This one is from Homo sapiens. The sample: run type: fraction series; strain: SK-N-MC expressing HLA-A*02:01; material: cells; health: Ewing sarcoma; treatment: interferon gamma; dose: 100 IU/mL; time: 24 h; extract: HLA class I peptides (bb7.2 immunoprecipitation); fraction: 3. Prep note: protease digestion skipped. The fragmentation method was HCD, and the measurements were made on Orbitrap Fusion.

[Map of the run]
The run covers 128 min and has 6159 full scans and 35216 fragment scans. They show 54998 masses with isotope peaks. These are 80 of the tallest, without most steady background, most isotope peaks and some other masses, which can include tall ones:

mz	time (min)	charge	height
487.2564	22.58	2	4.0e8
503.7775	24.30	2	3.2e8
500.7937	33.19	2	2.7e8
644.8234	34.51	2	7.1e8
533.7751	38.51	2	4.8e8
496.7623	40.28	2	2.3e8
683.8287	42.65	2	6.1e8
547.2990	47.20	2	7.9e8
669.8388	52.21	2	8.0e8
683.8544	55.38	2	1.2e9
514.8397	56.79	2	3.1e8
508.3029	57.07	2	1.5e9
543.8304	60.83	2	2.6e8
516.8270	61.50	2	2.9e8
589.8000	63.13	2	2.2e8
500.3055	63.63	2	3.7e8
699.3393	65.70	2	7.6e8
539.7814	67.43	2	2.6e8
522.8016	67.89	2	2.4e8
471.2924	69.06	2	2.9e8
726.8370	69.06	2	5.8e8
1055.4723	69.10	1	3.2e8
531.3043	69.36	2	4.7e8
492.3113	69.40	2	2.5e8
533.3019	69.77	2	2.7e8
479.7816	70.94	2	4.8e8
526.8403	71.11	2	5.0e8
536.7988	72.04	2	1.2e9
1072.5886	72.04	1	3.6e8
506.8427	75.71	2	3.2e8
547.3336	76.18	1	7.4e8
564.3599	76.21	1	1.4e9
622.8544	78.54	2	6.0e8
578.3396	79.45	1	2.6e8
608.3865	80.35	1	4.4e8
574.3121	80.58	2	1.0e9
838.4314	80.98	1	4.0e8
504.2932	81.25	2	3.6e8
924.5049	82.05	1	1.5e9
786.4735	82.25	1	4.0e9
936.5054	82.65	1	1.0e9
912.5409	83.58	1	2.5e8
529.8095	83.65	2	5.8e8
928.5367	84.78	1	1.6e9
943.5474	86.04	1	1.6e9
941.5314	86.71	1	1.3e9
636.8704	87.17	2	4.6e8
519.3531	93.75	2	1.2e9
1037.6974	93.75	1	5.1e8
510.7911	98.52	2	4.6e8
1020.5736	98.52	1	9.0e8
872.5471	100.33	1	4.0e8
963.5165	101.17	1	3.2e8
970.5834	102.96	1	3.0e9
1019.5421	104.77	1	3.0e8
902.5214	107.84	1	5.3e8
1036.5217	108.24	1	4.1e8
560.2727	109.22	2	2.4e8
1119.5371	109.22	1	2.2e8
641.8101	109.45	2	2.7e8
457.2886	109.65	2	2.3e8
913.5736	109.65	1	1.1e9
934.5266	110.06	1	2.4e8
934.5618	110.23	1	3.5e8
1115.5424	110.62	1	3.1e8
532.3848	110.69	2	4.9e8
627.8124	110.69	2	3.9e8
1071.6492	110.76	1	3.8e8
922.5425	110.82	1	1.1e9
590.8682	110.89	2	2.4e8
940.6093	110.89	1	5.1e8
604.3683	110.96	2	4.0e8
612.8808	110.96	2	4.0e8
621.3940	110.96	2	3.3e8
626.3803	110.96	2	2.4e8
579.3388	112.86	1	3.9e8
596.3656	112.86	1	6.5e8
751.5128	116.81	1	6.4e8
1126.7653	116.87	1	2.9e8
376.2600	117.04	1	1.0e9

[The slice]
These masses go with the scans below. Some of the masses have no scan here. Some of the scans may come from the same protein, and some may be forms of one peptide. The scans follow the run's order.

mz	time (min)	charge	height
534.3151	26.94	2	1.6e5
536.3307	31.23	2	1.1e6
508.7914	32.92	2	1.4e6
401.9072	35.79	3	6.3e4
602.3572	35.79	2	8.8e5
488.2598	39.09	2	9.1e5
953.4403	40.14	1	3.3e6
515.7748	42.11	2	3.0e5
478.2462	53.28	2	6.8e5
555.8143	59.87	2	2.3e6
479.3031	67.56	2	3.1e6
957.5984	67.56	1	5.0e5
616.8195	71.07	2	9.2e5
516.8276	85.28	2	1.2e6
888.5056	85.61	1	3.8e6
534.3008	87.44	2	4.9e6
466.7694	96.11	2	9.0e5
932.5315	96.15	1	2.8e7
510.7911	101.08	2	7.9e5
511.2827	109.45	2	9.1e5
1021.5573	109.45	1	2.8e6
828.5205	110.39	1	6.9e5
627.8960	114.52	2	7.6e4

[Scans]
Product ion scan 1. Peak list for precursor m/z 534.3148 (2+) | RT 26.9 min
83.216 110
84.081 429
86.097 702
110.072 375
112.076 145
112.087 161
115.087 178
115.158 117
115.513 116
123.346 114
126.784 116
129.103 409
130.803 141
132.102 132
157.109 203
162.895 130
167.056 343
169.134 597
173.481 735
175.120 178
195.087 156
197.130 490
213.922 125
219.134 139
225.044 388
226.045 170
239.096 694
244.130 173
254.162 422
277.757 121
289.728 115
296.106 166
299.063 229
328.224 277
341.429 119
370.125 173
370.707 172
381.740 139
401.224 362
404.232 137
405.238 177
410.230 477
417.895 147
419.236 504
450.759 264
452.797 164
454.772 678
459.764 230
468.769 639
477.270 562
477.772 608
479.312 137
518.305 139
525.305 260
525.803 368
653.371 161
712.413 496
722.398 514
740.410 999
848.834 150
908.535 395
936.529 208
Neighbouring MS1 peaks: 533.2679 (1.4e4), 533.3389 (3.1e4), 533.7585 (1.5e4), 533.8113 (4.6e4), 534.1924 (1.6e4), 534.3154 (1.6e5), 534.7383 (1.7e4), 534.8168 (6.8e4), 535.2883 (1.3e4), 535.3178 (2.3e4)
Ion assignments: 132.102 is y1, 328.224 is y3, 254.162 is b2, 479.312 is b4, 653.371 is b6, 740.410 is b7, 370.707 is b7++, 419.236 is b8++, 936.529 is b9, 468.769 is b9++, 722.398 is b7-H2O, 410.230 is b8-H2O++, 459.764 is b9-H2O++, 712.413 is a7, 908.535 is a9, 525.803 is precursor-NH3++, 84.081 is imm. K-NH3, 86.097 is imm. L/I, 112.087 is imm. R-NH3
Peptide call: RPKPSSSPVI - strong

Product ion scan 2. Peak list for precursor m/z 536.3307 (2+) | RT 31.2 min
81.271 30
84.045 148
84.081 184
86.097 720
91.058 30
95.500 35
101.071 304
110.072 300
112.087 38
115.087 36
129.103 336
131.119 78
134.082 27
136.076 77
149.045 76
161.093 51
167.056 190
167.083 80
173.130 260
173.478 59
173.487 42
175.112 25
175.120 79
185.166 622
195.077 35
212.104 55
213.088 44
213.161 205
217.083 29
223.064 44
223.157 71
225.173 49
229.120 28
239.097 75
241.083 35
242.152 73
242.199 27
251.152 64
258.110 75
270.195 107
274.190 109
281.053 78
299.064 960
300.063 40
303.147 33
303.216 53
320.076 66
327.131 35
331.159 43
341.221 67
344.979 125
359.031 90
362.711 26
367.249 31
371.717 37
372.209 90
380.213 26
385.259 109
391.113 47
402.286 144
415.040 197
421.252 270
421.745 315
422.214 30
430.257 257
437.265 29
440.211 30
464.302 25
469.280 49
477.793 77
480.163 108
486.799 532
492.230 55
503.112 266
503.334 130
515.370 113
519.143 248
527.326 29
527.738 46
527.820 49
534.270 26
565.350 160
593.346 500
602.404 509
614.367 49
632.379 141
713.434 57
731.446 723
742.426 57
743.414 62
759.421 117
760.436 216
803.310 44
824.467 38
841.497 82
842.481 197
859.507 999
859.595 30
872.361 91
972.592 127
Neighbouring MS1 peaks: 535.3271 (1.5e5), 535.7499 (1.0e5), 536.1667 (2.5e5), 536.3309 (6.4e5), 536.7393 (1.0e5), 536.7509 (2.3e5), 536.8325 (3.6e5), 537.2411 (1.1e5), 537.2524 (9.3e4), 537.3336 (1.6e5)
Ion assignments: 274.190 is y2, 402.286 is y3, 515.370 is y4, 602.404 is y5, 731.446 is y6, 859.507 is y7, 430.257 is y7++, 972.592 is y8, 486.799 is y8++, 213.161 is b2, 341.221 is b3, 477.793 is b8++, 385.259 is y3-NH3, 713.434 is y6-H2O, 841.497 is y7-H2O, 842.481 is y7-NH3, 421.252 is y7-H2O++, 421.745 is y7-NH3++, 469.280 is b8-NH3++, 185.166 is a2, 527.326 is precursor-H2O++, 527.820 is precursor-NH3++, 217.083 is internal-ES, 242.152 is internal-LQ, 258.110 is internal-QE, 84.045 is imm. E-H2O, 84.081 is imm. K-NH3, 86.097 is imm. L/I, 101.071 is imm. Q, 112.087 is imm. R-NH3
Peptide call: VLQESIKRV - very strong

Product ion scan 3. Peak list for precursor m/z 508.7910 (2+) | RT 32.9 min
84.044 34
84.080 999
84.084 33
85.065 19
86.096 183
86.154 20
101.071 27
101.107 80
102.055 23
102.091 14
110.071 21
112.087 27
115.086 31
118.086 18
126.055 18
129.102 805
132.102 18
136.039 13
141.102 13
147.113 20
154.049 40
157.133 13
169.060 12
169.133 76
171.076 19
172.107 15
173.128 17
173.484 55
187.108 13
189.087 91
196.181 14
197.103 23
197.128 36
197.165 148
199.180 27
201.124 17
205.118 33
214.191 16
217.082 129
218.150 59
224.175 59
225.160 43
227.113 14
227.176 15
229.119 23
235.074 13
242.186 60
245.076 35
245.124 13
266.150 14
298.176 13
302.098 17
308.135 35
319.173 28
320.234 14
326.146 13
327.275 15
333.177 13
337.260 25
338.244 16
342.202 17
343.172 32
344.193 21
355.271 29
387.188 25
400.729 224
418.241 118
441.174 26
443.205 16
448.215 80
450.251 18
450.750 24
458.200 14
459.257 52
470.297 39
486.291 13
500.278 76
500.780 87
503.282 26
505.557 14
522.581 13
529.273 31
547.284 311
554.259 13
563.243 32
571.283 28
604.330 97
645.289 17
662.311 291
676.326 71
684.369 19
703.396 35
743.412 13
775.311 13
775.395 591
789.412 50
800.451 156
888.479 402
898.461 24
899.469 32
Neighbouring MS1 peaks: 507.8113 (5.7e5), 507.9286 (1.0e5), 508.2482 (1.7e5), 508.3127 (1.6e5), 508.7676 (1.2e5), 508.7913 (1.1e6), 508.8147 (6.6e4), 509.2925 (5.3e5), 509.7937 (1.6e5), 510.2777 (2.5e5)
Ion assignments: 118.086 is y1, 205.118 is y2, 418.241 is y4, 547.284 is y5, 662.311 is y6, 775.395 is y7, 888.479 is y8, 242.186 is b2, 355.271 is b3, 470.297 is b4, 450.251 is b8++, 187.108 is y2-H2O, 344.193 is y3-NH3, 529.273 is y5-H2O, 645.289 is y6-NH3, 224.175 is b2-H2O, 225.160 is b2-NH3, 337.260 is b3-H2O, 338.244 is b3-NH3, 101.107 is a1, 214.191 is a2, 327.275 is a3, 500.278 is precursor-NH3++, 302.098 is internal-DEG, 342.202 is internal-LLD, 343.172 is internal-EGR, 458.200 is internal-DEGR, 84.044 is imm. E-H2O, 84.080 is imm. K-NH3, 86.096 is imm. L/I, 102.055 is imm. E, 112.087 is imm. R-NH3, 500.780 is precursor-NH3++ isotope
Peptide call: KLLDEGRSV - very strong

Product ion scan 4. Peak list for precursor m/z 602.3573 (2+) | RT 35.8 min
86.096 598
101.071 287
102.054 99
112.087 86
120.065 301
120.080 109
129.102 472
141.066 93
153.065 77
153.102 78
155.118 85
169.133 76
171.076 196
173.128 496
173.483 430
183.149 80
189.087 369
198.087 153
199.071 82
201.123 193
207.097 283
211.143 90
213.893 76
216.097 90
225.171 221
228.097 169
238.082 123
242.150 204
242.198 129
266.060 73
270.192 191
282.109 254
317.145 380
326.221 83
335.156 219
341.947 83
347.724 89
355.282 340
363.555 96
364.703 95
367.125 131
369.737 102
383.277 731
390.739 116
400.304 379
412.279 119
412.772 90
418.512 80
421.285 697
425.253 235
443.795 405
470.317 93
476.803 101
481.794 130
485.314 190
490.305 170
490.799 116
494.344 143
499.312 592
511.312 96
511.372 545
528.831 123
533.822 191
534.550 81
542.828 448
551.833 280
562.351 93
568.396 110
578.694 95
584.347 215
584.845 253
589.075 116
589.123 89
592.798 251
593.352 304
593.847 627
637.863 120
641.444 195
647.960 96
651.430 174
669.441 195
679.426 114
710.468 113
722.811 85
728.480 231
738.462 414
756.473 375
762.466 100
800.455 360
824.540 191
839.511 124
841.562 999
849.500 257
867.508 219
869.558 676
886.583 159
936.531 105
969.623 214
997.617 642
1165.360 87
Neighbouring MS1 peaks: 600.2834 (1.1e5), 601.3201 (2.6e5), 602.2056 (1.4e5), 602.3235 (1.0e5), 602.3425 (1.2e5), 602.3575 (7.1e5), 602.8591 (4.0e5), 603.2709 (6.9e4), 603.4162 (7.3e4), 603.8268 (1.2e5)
Ion assignments: 120.065 is y1, 207.097 is y2, 335.156 is y3, 270.192 is b2, 383.277 is b3, 511.372 is b4, 568.396 is b5, 669.441 is b6, 756.473 is b7, 869.558 is b8, 997.617 is b9, 499.312 is b9++, 542.828 is b10++, 102.054 is y1-H2O, 189.087 is y2-H2O, 317.145 is y3-H2O, 494.344 is b4-NH3, 651.430 is b6-H2O, 326.221 is b6-H2O++, 738.462 is b7-H2O, 369.737 is b7-H2O++, 490.305 is b9-H2O++, 490.799 is b9-NH3++, 533.822 is b10-H2O++, 242.198 is a2, 355.282 is a3, 641.444 is a6, 728.480 is a7, 841.562 is a8, 969.623 is a9, 593.352 is precursor-H2O++, 593.847 is precursor-NH3++, 173.128 is internal-SL-CO, 198.087 is internal-QS-H2O, 201.123 is internal-SL, 216.097 is internal-QS, 242.150 is internal-LQ, 86.096 is imm. L/I, 101.071 is imm. Q, 112.087 is imm. R-NH3
Peptide call: RLLKGTSLQST - very strong

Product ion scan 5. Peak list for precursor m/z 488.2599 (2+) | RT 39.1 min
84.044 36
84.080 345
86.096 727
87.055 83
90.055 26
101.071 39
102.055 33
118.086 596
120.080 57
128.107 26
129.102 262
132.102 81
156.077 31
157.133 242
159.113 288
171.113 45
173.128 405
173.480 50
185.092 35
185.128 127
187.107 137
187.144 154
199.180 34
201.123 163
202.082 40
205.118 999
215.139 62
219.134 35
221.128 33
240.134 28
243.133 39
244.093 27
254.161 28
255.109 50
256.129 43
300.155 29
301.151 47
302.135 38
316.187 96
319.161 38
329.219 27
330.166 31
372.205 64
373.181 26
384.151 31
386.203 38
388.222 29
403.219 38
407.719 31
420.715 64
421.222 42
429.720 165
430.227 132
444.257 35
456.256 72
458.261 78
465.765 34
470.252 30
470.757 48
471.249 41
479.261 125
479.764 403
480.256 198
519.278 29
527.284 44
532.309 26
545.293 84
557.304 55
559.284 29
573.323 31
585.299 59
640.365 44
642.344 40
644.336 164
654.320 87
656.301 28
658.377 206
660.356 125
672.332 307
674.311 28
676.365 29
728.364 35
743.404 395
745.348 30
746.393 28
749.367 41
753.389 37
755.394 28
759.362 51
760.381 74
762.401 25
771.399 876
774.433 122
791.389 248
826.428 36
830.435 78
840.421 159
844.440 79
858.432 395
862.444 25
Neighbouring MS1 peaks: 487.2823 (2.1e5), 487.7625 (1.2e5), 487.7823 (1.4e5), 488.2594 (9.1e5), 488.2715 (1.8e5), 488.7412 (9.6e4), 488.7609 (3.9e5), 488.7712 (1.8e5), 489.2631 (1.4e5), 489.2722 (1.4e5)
Ion assignments: 118.086 is y1, 205.118 is y2, 676.365 is y6, 791.389 is y7, 185.128 is b2, 300.155 is b3, 456.256 is b4, 585.299 is b5, 672.332 is b6, 771.399 is b7, 386.203 is b7++, 858.432 is b8, 429.720 is b8++, 187.107 is y2-H2O, 654.320 is b6-H2O, 753.389 is b7-H2O, 840.421 is b8-H2O, 420.715 is b8-H2O++, 157.133 is a2, 557.304 is a5, 644.336 is a6, 743.404 is a7, 830.435 is a8, 373.181 is internal-RES, 84.044 is imm. E-H2O, 86.096 is imm. L/I, 102.055 is imm. E
Peptide call: ALDRESVSV - very strong
Probably co-isolated: KTIETSPSL (2+, m/z 488.27): 132.102 is y1, 219.134 is y2, 316.187 is y3, 403.219 is y4, 573.323 is b5, 660.356 is b6, 746.393 is y7, 844.440 is b8

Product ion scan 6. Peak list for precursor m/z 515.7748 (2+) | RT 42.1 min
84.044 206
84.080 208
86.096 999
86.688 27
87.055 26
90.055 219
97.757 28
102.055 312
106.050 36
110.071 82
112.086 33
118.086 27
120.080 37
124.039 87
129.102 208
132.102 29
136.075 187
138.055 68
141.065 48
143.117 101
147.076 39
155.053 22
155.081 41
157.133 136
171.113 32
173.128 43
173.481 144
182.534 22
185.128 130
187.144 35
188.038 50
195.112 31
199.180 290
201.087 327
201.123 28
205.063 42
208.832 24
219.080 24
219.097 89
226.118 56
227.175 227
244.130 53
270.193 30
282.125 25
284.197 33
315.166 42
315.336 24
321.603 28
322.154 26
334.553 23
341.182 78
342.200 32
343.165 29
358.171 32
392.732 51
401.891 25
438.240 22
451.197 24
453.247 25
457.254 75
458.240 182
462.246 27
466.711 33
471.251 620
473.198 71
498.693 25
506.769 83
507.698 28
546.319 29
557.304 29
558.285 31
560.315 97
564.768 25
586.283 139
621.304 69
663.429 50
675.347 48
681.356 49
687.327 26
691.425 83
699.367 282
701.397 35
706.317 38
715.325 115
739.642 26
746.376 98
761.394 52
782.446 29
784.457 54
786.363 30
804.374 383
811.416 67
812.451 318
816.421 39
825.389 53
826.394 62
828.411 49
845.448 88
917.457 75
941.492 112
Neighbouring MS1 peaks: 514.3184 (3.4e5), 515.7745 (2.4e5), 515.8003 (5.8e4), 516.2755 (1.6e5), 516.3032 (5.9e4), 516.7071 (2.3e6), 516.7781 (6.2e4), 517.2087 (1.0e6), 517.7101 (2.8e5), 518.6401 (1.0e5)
Ion assignments: 90.055 is y1, 219.097 is y2, 804.374 is y8, 917.457 is y9, 227.175 is b2, 342.200 is b3, 699.367 is b7, 812.451 is b8, 941.492 is b9, 471.251 is b9++, 201.087 is y2-H2O, 786.363 is y8-H2O, 681.356 is b7-H2O, 341.182 is b7-H2O++, 462.246 is b9-H2O++, 199.180 is a2, 784.457 is a8, 506.769 is precursor-H2O++, 244.130 is internal-DK, 358.171 is internal-DKGG, 84.044 is imm. E-H2O, 84.080 is imm. K-NH3, 86.096 is imm. L/I, 102.055 is imm. E
Peptide call: LLDKGGDIEA - strong

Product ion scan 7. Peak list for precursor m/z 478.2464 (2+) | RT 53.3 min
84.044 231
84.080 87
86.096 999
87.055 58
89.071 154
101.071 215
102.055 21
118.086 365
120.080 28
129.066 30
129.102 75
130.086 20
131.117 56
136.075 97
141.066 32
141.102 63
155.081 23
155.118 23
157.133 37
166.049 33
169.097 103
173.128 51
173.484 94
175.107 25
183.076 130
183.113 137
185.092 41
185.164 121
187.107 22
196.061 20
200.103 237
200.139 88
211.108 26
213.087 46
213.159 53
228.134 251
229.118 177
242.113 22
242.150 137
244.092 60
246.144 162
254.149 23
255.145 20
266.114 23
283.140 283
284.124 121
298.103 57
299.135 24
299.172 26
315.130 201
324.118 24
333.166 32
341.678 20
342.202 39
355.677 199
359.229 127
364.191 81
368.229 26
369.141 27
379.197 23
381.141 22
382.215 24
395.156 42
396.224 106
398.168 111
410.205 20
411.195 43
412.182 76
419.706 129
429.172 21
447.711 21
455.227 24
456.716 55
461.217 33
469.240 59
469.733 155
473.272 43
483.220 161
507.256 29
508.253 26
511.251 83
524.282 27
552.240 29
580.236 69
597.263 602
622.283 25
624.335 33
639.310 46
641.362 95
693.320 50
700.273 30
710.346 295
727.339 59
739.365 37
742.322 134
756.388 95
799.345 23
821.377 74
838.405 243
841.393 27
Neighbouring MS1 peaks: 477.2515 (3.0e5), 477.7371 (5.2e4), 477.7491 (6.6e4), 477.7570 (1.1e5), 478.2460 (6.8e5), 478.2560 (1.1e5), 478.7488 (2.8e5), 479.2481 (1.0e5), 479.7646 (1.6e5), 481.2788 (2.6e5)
Ion assignments: 118.086 is y1, 246.144 is y2, 359.229 is y3, 473.272 is y4, 641.362 is y6, 756.388 is y7, 200.103 is b2, 315.130 is b3, 412.182 is b4, 483.220 is b5, 597.263 is b6, 710.346 is b7, 838.405 is b8, 228.134 is y2-H2O, 229.118 is y2-NH3, 342.202 is y3-NH3, 624.335 is y6-NH3, 739.365 is y7-NH3, 183.076 is b2-NH3, 298.103 is b3-NH3, 395.156 is b4-NH3, 580.236 is b6-NH3, 693.320 is b7-NH3, 821.377 is b8-NH3, 455.227 is a5, 469.240 is precursor-H2O++, 469.733 is precursor-NH3++, 141.102 is internal-PA-CO, 169.097 is internal-PA, 185.092 is internal-DP-CO, 213.087 is internal-DP, 242.150 is internal-LQ, 244.092 is internal-QD, 283.140 is internal-PAN, 284.124 is internal-DPA, 299.172 is internal-ANL, 396.224 is internal-PANL, 398.168 is internal-DPAN, 524.282 is internal-PANLQ, 84.044 is imm. Q-NH3, 86.096 is imm. L/I, 87.055 is imm. N, 101.071 is imm. Q
Peptide call: AQDPANLQV - very strong

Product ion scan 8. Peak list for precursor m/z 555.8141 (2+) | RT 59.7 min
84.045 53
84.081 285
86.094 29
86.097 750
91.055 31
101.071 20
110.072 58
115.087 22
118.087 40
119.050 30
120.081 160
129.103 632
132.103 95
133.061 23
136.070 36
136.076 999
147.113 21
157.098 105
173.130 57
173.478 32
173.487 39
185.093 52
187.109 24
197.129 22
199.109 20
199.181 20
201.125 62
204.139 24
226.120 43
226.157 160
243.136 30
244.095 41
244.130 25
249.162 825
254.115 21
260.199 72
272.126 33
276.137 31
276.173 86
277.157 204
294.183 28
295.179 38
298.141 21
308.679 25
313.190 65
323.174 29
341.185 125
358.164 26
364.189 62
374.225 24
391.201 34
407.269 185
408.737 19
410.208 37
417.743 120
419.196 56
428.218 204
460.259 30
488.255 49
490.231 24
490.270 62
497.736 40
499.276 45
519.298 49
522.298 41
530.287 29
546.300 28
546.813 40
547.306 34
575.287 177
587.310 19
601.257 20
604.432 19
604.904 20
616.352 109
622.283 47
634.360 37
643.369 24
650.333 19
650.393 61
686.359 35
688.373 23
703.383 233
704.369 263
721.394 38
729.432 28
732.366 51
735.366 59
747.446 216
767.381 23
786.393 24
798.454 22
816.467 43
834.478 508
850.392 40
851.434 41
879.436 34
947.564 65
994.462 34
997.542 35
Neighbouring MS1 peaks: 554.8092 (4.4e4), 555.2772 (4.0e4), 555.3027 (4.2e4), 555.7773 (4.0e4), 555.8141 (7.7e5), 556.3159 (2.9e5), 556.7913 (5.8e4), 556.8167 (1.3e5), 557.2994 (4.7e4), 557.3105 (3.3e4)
Ion assignments: 132.103 is y1, 260.199 is y2, 407.269 is y3, 522.298 is y4, 650.393 is y5, 747.446 is y6, 374.225 is y6++, 834.478 is y7, 417.743 is y7++, 947.564 is y8, 277.157 is b2, 364.189 is b3, 704.369 is b6, 851.434 is b7, 490.270 is b8++, 729.432 is y6-H2O, 816.467 is y7-H2O, 408.737 is y7-H2O++, 686.359 is b6-H2O, 249.162 is a2, 546.813 is precursor-H2O++, 547.306 is precursor-NH3++, 157.098 is internal-SP-CO, 173.130 is internal-IS-CO, 185.093 is internal-SP, 201.125 is internal-IS, 226.157 is internal-PK, 244.130 is internal-KD, 276.173 is internal-FK, 295.179 is internal-SPK-H2O, 313.190 is internal-SPK, 341.185 is internal-PKD, 391.201 is internal-KDF, 428.218 is internal-SPKD, 488.255 is internal-PKDF, 519.298 is internal-KDFK, 616.352 is internal-PKDFK, 84.081 is imm. K-NH3, 86.097 is imm. L/I, 120.081 is imm. F, 136.076 is imm. Y
Peptide call: YISPKDFKI - very strong

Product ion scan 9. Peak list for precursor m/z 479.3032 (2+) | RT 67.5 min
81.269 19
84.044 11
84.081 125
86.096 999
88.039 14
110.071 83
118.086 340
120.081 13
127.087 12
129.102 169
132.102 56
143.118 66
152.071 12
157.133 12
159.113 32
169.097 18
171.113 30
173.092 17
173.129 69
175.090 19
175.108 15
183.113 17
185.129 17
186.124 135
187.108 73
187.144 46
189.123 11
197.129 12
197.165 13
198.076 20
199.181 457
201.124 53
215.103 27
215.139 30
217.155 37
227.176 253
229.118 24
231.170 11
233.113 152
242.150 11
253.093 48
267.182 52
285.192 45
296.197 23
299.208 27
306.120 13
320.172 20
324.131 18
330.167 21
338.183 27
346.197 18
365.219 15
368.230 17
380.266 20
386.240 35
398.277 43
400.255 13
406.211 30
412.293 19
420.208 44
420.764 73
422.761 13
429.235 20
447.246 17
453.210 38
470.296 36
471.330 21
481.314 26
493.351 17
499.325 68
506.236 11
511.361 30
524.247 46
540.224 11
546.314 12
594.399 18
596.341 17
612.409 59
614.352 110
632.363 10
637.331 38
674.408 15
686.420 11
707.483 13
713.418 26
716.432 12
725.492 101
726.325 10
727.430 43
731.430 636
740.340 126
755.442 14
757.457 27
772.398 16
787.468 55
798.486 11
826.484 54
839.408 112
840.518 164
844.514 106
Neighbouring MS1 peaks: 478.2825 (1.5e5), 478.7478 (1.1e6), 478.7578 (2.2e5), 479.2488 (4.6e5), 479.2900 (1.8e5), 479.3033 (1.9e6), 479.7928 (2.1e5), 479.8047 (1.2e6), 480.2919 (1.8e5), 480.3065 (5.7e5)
Ion assignments: 118.086 is y1, 233.113 is y2, 346.197 is y3, 447.246 is y4, 546.314 is y5, 674.408 is y6, 731.430 is y7, 844.514 is y8, 422.761 is y8++, 227.176 is b2, 412.293 is b4, 511.361 is b5, 612.409 is b6, 725.492 is b7, 840.518 is b8, 420.764 is b8++, 215.103 is y2-H2O, 429.235 is y4-H2O, 713.418 is y7-H2O, 493.351 is b5-H2O, 594.399 is b6-H2O, 707.483 is b7-H2O, 199.181 is a2, 470.296 is precursor-H2O++, 143.118 is internal-LG-CO, 171.113 is internal-LG, 186.124 is internal-GK, 187.144 is internal-TL-CO, 197.129 is internal-TL-H2O, 215.139 is internal-TL, 229.118 is internal-LD, 285.192 is internal-GKV, 299.208 is internal-LGK, 330.167 is internal-TLD, 386.240 is internal-GKVT, 398.277 is internal-LGKV, 84.081 is imm. K-NH3, 86.096 is imm. L/I, 88.039 is imm. D
Peptide call: LLGKVTLDV - very strong
Probably co-isolated: SLHDALCVV (2+, m/z 478.75): 201.124 is b2, 217.155 is y2, 338.183 is b3, 453.210 is b4, 524.247 is b5, 637.331 is b6, 740.340 is b7, 839.408 is b8

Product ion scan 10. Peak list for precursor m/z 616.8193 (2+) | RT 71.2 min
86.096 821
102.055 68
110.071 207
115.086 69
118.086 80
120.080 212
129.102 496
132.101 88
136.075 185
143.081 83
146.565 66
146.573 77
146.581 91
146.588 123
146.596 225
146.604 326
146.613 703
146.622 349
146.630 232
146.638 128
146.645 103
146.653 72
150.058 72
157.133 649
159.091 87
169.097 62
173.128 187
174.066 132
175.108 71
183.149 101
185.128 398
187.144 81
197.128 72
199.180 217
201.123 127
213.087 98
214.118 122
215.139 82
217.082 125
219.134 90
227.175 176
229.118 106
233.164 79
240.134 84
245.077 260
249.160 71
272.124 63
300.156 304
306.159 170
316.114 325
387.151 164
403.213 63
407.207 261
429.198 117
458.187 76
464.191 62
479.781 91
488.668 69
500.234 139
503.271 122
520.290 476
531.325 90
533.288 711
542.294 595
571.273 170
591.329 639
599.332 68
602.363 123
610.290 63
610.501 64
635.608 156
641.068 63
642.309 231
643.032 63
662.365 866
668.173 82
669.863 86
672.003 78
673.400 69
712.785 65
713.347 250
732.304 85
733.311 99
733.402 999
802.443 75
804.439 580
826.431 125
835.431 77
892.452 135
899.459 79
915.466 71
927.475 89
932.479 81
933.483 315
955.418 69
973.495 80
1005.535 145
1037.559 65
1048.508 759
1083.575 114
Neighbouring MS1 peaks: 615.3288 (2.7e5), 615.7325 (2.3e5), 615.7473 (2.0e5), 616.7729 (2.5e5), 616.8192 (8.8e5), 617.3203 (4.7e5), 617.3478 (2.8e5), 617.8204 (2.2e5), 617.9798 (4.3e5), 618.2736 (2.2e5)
Ion assignments: 150.058 is y1, 306.159 is y2, 407.207 is y3, 520.290 is y4, 591.329 is y5, 662.365 is y6, 733.402 is y7, 804.439 is y8, 933.483 is y9, 1048.508 is y10, 185.128 is b2, 300.156 is b3, 429.198 is b4, 500.234 is b5, 571.273 is b6, 642.309 is b7, 713.347 is b8, 826.431 is b9, 927.475 is b10, 1083.575 is b11, 542.294 is b11++, 915.466 is y9-H2O, 533.288 is b11-H2O++, 157.133 is a2, 115.086 is internal-AA-CO, 143.081 is internal-AA, 187.144 is internal-LT-CO, 197.128 is internal-LT-H2O, 201.123 is internal-LD-CO, 214.118 is internal-AAA, 215.139 is internal-LT, 217.082 is internal-DE-CO, 229.118 is internal-LD, 245.077 is internal-DE, 272.124 is internal-EAA, 316.114 is internal-DEA, 387.151 is internal-DEAA, 86.096 is imm. L/I, 102.055 is imm. E
Peptide call: ALDEAAAALTRM - very strong

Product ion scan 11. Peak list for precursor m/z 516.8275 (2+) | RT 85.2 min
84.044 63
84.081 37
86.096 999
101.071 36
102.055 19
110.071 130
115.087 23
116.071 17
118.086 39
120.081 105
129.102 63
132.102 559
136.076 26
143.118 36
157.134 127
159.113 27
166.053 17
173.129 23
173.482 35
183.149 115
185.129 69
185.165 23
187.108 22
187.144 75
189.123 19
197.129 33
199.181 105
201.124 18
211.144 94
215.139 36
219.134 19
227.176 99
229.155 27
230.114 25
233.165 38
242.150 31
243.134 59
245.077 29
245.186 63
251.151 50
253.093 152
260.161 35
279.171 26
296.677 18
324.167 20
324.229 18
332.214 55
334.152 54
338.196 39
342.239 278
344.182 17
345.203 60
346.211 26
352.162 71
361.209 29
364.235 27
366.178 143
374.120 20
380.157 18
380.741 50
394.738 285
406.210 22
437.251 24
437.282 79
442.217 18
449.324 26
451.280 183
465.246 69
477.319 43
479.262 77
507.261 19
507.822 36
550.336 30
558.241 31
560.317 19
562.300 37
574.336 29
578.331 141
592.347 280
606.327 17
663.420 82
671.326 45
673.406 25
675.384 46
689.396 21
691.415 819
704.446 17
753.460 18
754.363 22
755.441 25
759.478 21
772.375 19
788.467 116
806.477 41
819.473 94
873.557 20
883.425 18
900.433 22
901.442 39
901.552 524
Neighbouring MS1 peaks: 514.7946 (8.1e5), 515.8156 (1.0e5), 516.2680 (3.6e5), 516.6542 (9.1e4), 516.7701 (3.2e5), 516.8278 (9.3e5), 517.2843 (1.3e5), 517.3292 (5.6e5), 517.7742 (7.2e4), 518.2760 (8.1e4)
Ion assignments: 132.102 is y1, 245.186 is y2, 342.239 is y3, 806.477 is y7, 227.176 is b2, 477.319 is b4, 592.347 is b5, 296.677 is b5++, 691.415 is b6, 346.211 is b6++, 788.467 is b7, 394.738 is b7++, 901.552 is b8, 451.280 is b8++, 324.229 is y3-H2O, 675.384 is y6-H2O, 338.196 is y6-H2O++, 574.336 is b5-H2O, 673.406 is b6-H2O, 199.181 is a2, 449.324 is a4, 663.420 is a6, 873.557 is a8, 507.822 is precursor-H2O++, 183.149 is internal-PL-CO, 197.129 is internal-VP, 211.144 is internal-PL, 251.151 is internal-IH, 253.093 is internal-HD, 352.162 is internal-HDV, 364.235 is internal-LIH, 366.178 is internal-IHD, 465.246 is internal-IHDV, 479.262 is internal-LIHD, 86.096 is imm. L/I, 110.071 is imm. H
Peptide call: ILIHDVPLL - strong
Probably co-isolated: ALEDELTQL (2+, m/z 516.27): 185.129 is b2, 260.161 is y2, 361.209 is y3, 558.241 is b5, 671.326 is b6, 772.375 is b7, 900.433 is b8

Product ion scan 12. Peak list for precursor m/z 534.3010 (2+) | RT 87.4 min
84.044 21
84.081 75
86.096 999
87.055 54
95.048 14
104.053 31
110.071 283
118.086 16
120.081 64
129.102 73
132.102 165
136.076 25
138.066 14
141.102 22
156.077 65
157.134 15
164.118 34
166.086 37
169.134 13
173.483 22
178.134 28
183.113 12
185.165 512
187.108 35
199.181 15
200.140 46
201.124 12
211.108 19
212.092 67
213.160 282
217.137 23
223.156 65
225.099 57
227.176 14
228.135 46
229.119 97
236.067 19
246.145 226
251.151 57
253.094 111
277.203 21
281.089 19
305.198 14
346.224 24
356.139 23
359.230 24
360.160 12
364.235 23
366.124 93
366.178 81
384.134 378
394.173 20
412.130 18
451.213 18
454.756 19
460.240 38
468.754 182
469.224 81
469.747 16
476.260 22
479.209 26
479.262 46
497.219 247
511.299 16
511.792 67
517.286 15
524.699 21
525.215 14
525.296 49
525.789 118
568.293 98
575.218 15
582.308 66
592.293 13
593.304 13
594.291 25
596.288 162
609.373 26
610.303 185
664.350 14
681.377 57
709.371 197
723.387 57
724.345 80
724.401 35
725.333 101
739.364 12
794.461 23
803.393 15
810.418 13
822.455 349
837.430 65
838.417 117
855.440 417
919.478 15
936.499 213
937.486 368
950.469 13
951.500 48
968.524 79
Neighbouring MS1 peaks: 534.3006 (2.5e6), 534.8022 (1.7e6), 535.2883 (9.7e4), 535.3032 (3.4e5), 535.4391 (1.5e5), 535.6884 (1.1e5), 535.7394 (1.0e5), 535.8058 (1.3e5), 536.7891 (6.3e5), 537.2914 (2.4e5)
Ion assignments: 132.102 is y1, 246.145 is y2, 359.230 is y3, 609.373 is y5, 724.401 is y6, 855.440 is y7, 968.524 is y8, 213.160 is b2, 596.288 is b5, 709.371 is b6, 822.455 is b7, 936.499 is b8, 468.754 is b8++, 228.135 is y2-H2O, 229.119 is y2-NH3, 837.430 is y7-H2O, 838.417 is y7-NH3, 951.500 is y8-NH3, 919.478 is b8-NH3, 460.240 is b8-NH3++, 185.165 is a2, 568.293 is a5, 681.377 is a6, 794.461 is a7, 525.296 is precursor-H2O++, 525.789 is precursor-NH3++, 199.181 is internal-IL-CO, 223.156 is internal-HI-CO, 225.099 is internal-DH-CO, 227.176 is internal-IL, 251.151 is internal-HI, 253.094 is internal-DH, 360.160 is internal-LMD, 364.235 is internal-HIL, 366.178 is internal-DHI, 384.134 is internal-MDH, 479.262 is internal-DHIL, 497.219 is internal-LMDH, 86.096 is imm. L/I, 87.055 is imm. N, 104.053 is imm. M, 110.071 is imm. H
Peptide call: VLMDHILNL - very strong

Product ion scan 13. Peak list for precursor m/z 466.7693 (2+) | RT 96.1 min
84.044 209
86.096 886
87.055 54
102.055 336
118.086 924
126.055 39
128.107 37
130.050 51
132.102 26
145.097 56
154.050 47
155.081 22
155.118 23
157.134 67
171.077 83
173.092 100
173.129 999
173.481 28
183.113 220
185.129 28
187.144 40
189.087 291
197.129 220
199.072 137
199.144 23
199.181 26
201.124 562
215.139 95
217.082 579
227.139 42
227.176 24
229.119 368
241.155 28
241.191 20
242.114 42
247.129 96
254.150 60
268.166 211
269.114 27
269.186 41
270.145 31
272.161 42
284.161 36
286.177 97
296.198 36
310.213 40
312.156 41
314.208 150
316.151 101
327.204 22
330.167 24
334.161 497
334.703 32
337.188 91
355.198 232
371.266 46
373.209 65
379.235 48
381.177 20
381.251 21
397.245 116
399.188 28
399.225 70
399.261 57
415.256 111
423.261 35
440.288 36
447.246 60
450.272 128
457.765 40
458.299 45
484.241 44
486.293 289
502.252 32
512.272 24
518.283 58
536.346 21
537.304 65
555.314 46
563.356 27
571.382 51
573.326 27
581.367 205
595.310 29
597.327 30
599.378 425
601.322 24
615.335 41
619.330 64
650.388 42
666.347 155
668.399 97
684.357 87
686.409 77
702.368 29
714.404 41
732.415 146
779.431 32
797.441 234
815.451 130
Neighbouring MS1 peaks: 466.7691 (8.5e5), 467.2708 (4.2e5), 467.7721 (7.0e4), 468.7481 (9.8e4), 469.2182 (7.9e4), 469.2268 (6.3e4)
Ion assignments: 118.086 is y1, 247.129 is y2, 334.161 is y3, 447.246 is y4, 518.283 is y5, 619.330 is y6, 732.415 is y7, 201.124 is b2, 314.208 is b3, 415.256 is b4, 486.293 is b5, 599.378 is b6, 686.409 is b7, 815.451 is b8, 229.119 is y2-H2O, 316.151 is y3-H2O, 601.322 is y6-H2O, 714.404 is y7-H2O, 183.113 is b2-H2O, 296.198 is b3-H2O, 397.245 is b4-H2O, 581.367 is b6-H2O, 668.399 is b7-H2O, 797.441 is b8-H2O, 173.129 is a2, 458.299 is a5, 571.382 is a6, 457.765 is precursor-H2O++, 145.097 is internal-TA-CO, 155.081 is internal-TA-H2O, 157.134 is internal-AI-CO, 173.092 is internal-TA, 185.129 is internal-AI, 187.144 is internal-LT-CO, 189.087 is internal-SE-CO, 197.129 is internal-LT-H2O, 199.072 is internal-SE-H2O, 199.181 is internal-LL-CO, 215.139 is internal-LT, 217.082 is internal-SE, 227.176 is internal-LL, 254.150 is internal-AIS-H2O, 268.166 is internal-LTA-H2O, 272.161 is internal-AIS, 286.177 is internal-LTA, 312.156 is internal-ISE-H2O, 330.167 is internal-ISE, 373.209 is internal-TAIS, 399.261 is internal-LLTA, 84.044 is imm. E-H2O, 86.096 is imm. L/I, 102.055 is imm. E
Peptide call: SLLTAISEV - very strong

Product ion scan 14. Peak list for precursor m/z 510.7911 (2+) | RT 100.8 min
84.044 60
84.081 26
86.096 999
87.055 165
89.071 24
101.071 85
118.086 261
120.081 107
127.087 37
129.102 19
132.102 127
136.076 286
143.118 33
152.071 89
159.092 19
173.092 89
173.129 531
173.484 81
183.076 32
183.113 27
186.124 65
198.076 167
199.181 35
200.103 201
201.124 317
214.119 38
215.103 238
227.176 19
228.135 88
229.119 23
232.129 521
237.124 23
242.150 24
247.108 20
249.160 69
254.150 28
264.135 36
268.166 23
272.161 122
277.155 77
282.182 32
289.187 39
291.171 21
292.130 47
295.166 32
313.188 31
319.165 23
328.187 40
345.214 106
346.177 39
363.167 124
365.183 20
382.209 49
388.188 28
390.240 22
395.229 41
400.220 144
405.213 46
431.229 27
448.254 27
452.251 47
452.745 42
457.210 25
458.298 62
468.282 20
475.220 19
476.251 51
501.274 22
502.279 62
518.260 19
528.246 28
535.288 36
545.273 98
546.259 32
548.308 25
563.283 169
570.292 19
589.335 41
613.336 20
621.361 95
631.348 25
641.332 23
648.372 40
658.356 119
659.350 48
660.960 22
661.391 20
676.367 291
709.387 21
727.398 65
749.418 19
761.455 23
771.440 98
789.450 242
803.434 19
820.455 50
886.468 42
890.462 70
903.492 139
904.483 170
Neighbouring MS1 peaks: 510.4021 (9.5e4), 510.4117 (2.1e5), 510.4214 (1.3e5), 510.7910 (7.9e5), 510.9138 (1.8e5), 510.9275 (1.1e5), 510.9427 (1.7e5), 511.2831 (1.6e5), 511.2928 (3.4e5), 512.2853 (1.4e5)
Ion assignments: 118.086 is y1, 232.129 is y2, 345.214 is y3, 458.298 is y4, 621.361 is y5, 749.418 is y6, 820.455 is y7, 201.124 is b2, 272.161 is b3, 400.220 is b4, 563.283 is b5, 676.367 is b6, 789.450 is b7, 903.492 is b8, 214.119 is y2-H2O, 215.103 is y2-NH3, 328.187 is y3-NH3, 803.434 is y7-NH3, 183.113 is b2-H2O, 254.150 is b3-H2O, 382.209 is b4-H2O, 545.273 is b5-H2O, 546.259 is b5-NH3, 658.356 is b6-H2O, 771.440 is b7-H2O, 886.468 is b8-NH3, 173.129 is a2, 535.288 is a5, 648.372 is a6, 761.455 is a7, 502.279 is precursor-NH3++, 199.181 is internal-LI-CO, 200.103 is internal-AQ, 227.176 is internal-LI, 228.135 is internal-IN, 249.160 is internal-YL-CO, 264.135 is internal-QY-CO, 277.155 is internal-YL, 292.130 is internal-QY, 313.188 is internal-LAQ, 363.167 is internal-AQY, 390.240 is internal-YLI, 405.213 is internal-QYL, 476.251 is internal-LAQY, 84.044 is imm. Q-NH3, 86.096 is imm. L/I, 87.055 is imm. N, 101.071 is imm. Q, 136.076 is imm. Y
Peptide call: SLAQYLINV - very strong

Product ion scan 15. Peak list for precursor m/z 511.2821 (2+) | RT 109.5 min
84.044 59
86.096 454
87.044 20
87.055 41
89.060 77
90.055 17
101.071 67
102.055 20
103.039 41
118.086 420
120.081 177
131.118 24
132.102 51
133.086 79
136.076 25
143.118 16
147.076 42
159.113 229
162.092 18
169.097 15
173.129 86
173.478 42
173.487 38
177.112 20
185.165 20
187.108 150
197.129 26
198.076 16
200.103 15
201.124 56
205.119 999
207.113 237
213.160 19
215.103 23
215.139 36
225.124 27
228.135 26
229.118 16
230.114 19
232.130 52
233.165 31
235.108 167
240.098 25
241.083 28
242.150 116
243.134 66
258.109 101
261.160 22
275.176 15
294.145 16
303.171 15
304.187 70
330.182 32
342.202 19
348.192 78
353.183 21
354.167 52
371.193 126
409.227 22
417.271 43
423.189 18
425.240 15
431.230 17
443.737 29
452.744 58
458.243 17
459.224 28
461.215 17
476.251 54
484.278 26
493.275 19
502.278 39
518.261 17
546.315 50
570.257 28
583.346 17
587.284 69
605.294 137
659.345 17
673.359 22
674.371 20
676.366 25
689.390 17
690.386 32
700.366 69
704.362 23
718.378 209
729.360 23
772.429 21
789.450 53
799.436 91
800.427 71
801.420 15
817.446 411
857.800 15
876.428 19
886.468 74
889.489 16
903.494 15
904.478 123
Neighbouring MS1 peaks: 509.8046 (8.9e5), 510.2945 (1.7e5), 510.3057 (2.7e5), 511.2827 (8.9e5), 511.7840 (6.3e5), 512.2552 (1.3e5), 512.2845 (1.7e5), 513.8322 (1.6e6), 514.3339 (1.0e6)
Ion assignments: 118.086 is y1, 205.119 is y2, 304.187 is y3, 417.271 is y4, 546.315 is y5, 674.371 is y6, 235.108 is b2, 348.192 is b3, 476.251 is b4, 605.294 is b5, 718.378 is b6, 817.446 is b7, 904.478 is b8, 187.108 is y2-H2O, 330.182 is b3-H2O, 458.243 is b4-H2O, 459.224 is b4-NH3, 587.284 is b5-H2O, 700.366 is b6-H2O, 799.436 is b7-H2O, 800.427 is b7-NH3, 886.468 is b8-H2O, 207.113 is a2, 690.386 is a6, 789.450 is a7, 502.278 is precursor-H2O++, 185.165 is internal-LV-CO, 213.160 is internal-LV, 215.139 is internal-EL-CO, 225.124 is internal-EL-H2O, 230.114 is internal-QE-CO, 233.165 is internal-FL-CO, 240.098 is internal-QE-H2O, 242.150 is internal-LQ, 243.134 is internal-EL, 258.109 is internal-QE, 261.160 is internal-FL, 342.202 is internal-ELV, 353.183 is internal-LQE-H2O, 371.193 is internal-LQE, 484.278 is internal-LQEL, 518.261 is internal-FLQE, 84.044 is imm. E-H2O, 86.096 is imm. L/I, 101.071 is imm. Q, 102.055 is imm. E, 120.081 is imm. F
Peptide call: SFLQELVSV - very strong

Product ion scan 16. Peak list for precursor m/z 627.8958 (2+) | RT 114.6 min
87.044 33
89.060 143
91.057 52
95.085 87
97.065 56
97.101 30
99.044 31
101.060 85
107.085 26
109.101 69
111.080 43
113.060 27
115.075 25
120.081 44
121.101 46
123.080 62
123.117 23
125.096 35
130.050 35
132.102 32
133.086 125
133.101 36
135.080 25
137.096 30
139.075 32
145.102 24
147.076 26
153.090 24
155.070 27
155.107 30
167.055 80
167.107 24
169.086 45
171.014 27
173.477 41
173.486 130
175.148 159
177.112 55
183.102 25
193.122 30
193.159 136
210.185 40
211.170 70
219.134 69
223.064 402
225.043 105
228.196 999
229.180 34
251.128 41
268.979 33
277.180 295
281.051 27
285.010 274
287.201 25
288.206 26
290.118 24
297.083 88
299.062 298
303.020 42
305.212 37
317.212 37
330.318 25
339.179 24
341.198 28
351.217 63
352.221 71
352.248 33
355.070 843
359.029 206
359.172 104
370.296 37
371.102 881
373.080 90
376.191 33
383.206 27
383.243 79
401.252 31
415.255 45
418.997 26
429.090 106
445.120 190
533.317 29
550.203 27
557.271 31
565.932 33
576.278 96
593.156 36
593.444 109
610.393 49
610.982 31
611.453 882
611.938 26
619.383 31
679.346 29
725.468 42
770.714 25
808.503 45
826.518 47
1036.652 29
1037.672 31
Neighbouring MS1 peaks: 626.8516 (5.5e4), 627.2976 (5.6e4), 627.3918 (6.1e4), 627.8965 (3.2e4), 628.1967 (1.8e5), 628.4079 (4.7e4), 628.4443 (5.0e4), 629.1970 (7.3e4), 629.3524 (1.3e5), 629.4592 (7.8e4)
Ion assignments: nothing assigned
Peptide call: unassigned

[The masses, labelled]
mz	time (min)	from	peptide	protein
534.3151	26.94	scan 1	RPKPSSSPVI	PCBP2
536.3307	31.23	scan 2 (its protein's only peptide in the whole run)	VLQESIKRV	TAF5L (rests on one peptide)
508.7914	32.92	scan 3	KLLDEGRSV	ANKHD1
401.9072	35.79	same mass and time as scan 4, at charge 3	RLLKGTSLQST	LONP2
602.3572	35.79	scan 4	RLLKGTSLQST	LONP2
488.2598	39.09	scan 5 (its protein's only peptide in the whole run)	ALDRESVSV	PCDHA5 (rests on one peptide)
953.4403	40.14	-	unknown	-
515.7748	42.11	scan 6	LLDKGGDIEA	ANKHD1
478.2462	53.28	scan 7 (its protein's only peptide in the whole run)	AQDPANLQV	ADGRG2 (rests on one peptide)
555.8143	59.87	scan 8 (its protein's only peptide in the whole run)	YISPKDFKI	USP8 (rests on one peptide)
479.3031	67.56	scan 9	LLGKVTLDV	POLR3D
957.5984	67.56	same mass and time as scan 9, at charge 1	LLGKVTLDV	POLR3D
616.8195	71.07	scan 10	ALDEAAAALTRM	ANKHD1 (or a close relative)
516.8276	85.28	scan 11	ILIHDVPLL	CHUK
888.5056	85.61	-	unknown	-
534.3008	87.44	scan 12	VLMDHILNL	CHUK
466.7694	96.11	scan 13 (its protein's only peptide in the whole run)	SLLTAISEV	RADX (rests on one peptide)
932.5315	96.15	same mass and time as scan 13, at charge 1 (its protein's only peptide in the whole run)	SLLTAISEV	RADX (rests on one peptide)
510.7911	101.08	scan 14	SLAQYLINV	PCBP2
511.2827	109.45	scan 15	SFLQELVSV	POLR3D
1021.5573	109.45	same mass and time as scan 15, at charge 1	SFLQELVSV	POLR3D
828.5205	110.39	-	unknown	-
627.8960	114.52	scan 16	unknown	-

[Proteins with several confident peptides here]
- Scans 1 and 14: 2 peptides of Poly(rC)-binding protein 2 (PCBP2, Q15366). These scans cover residues 183-192 and 345-353 of its 365 residues.
- Scans 3, 6 and 10: 3 peptides of Ankyrin repeat and KH domain-containing protein 1 (ANKHD1, Q8IWZ3). These scans cover residues 182-193, 223-231 and 1107-1116 of its 2542 residues. 1 of the peptides could also come from a close relative.
- Scans 9 and 15: 2 peptides of DNA-directed RNA polymerase III subunit RPC4 (POLR3D, P05423). These scans cover residues 340-348 and 355-363 of its 398 residues.
- Scans 11 and 12: 2 peptides of Inhibitor of nuclear factor kappa-B kinase subunit alpha (CHUK, O15111). These scans cover residues 85-93 and 302-310 of its 745 residues.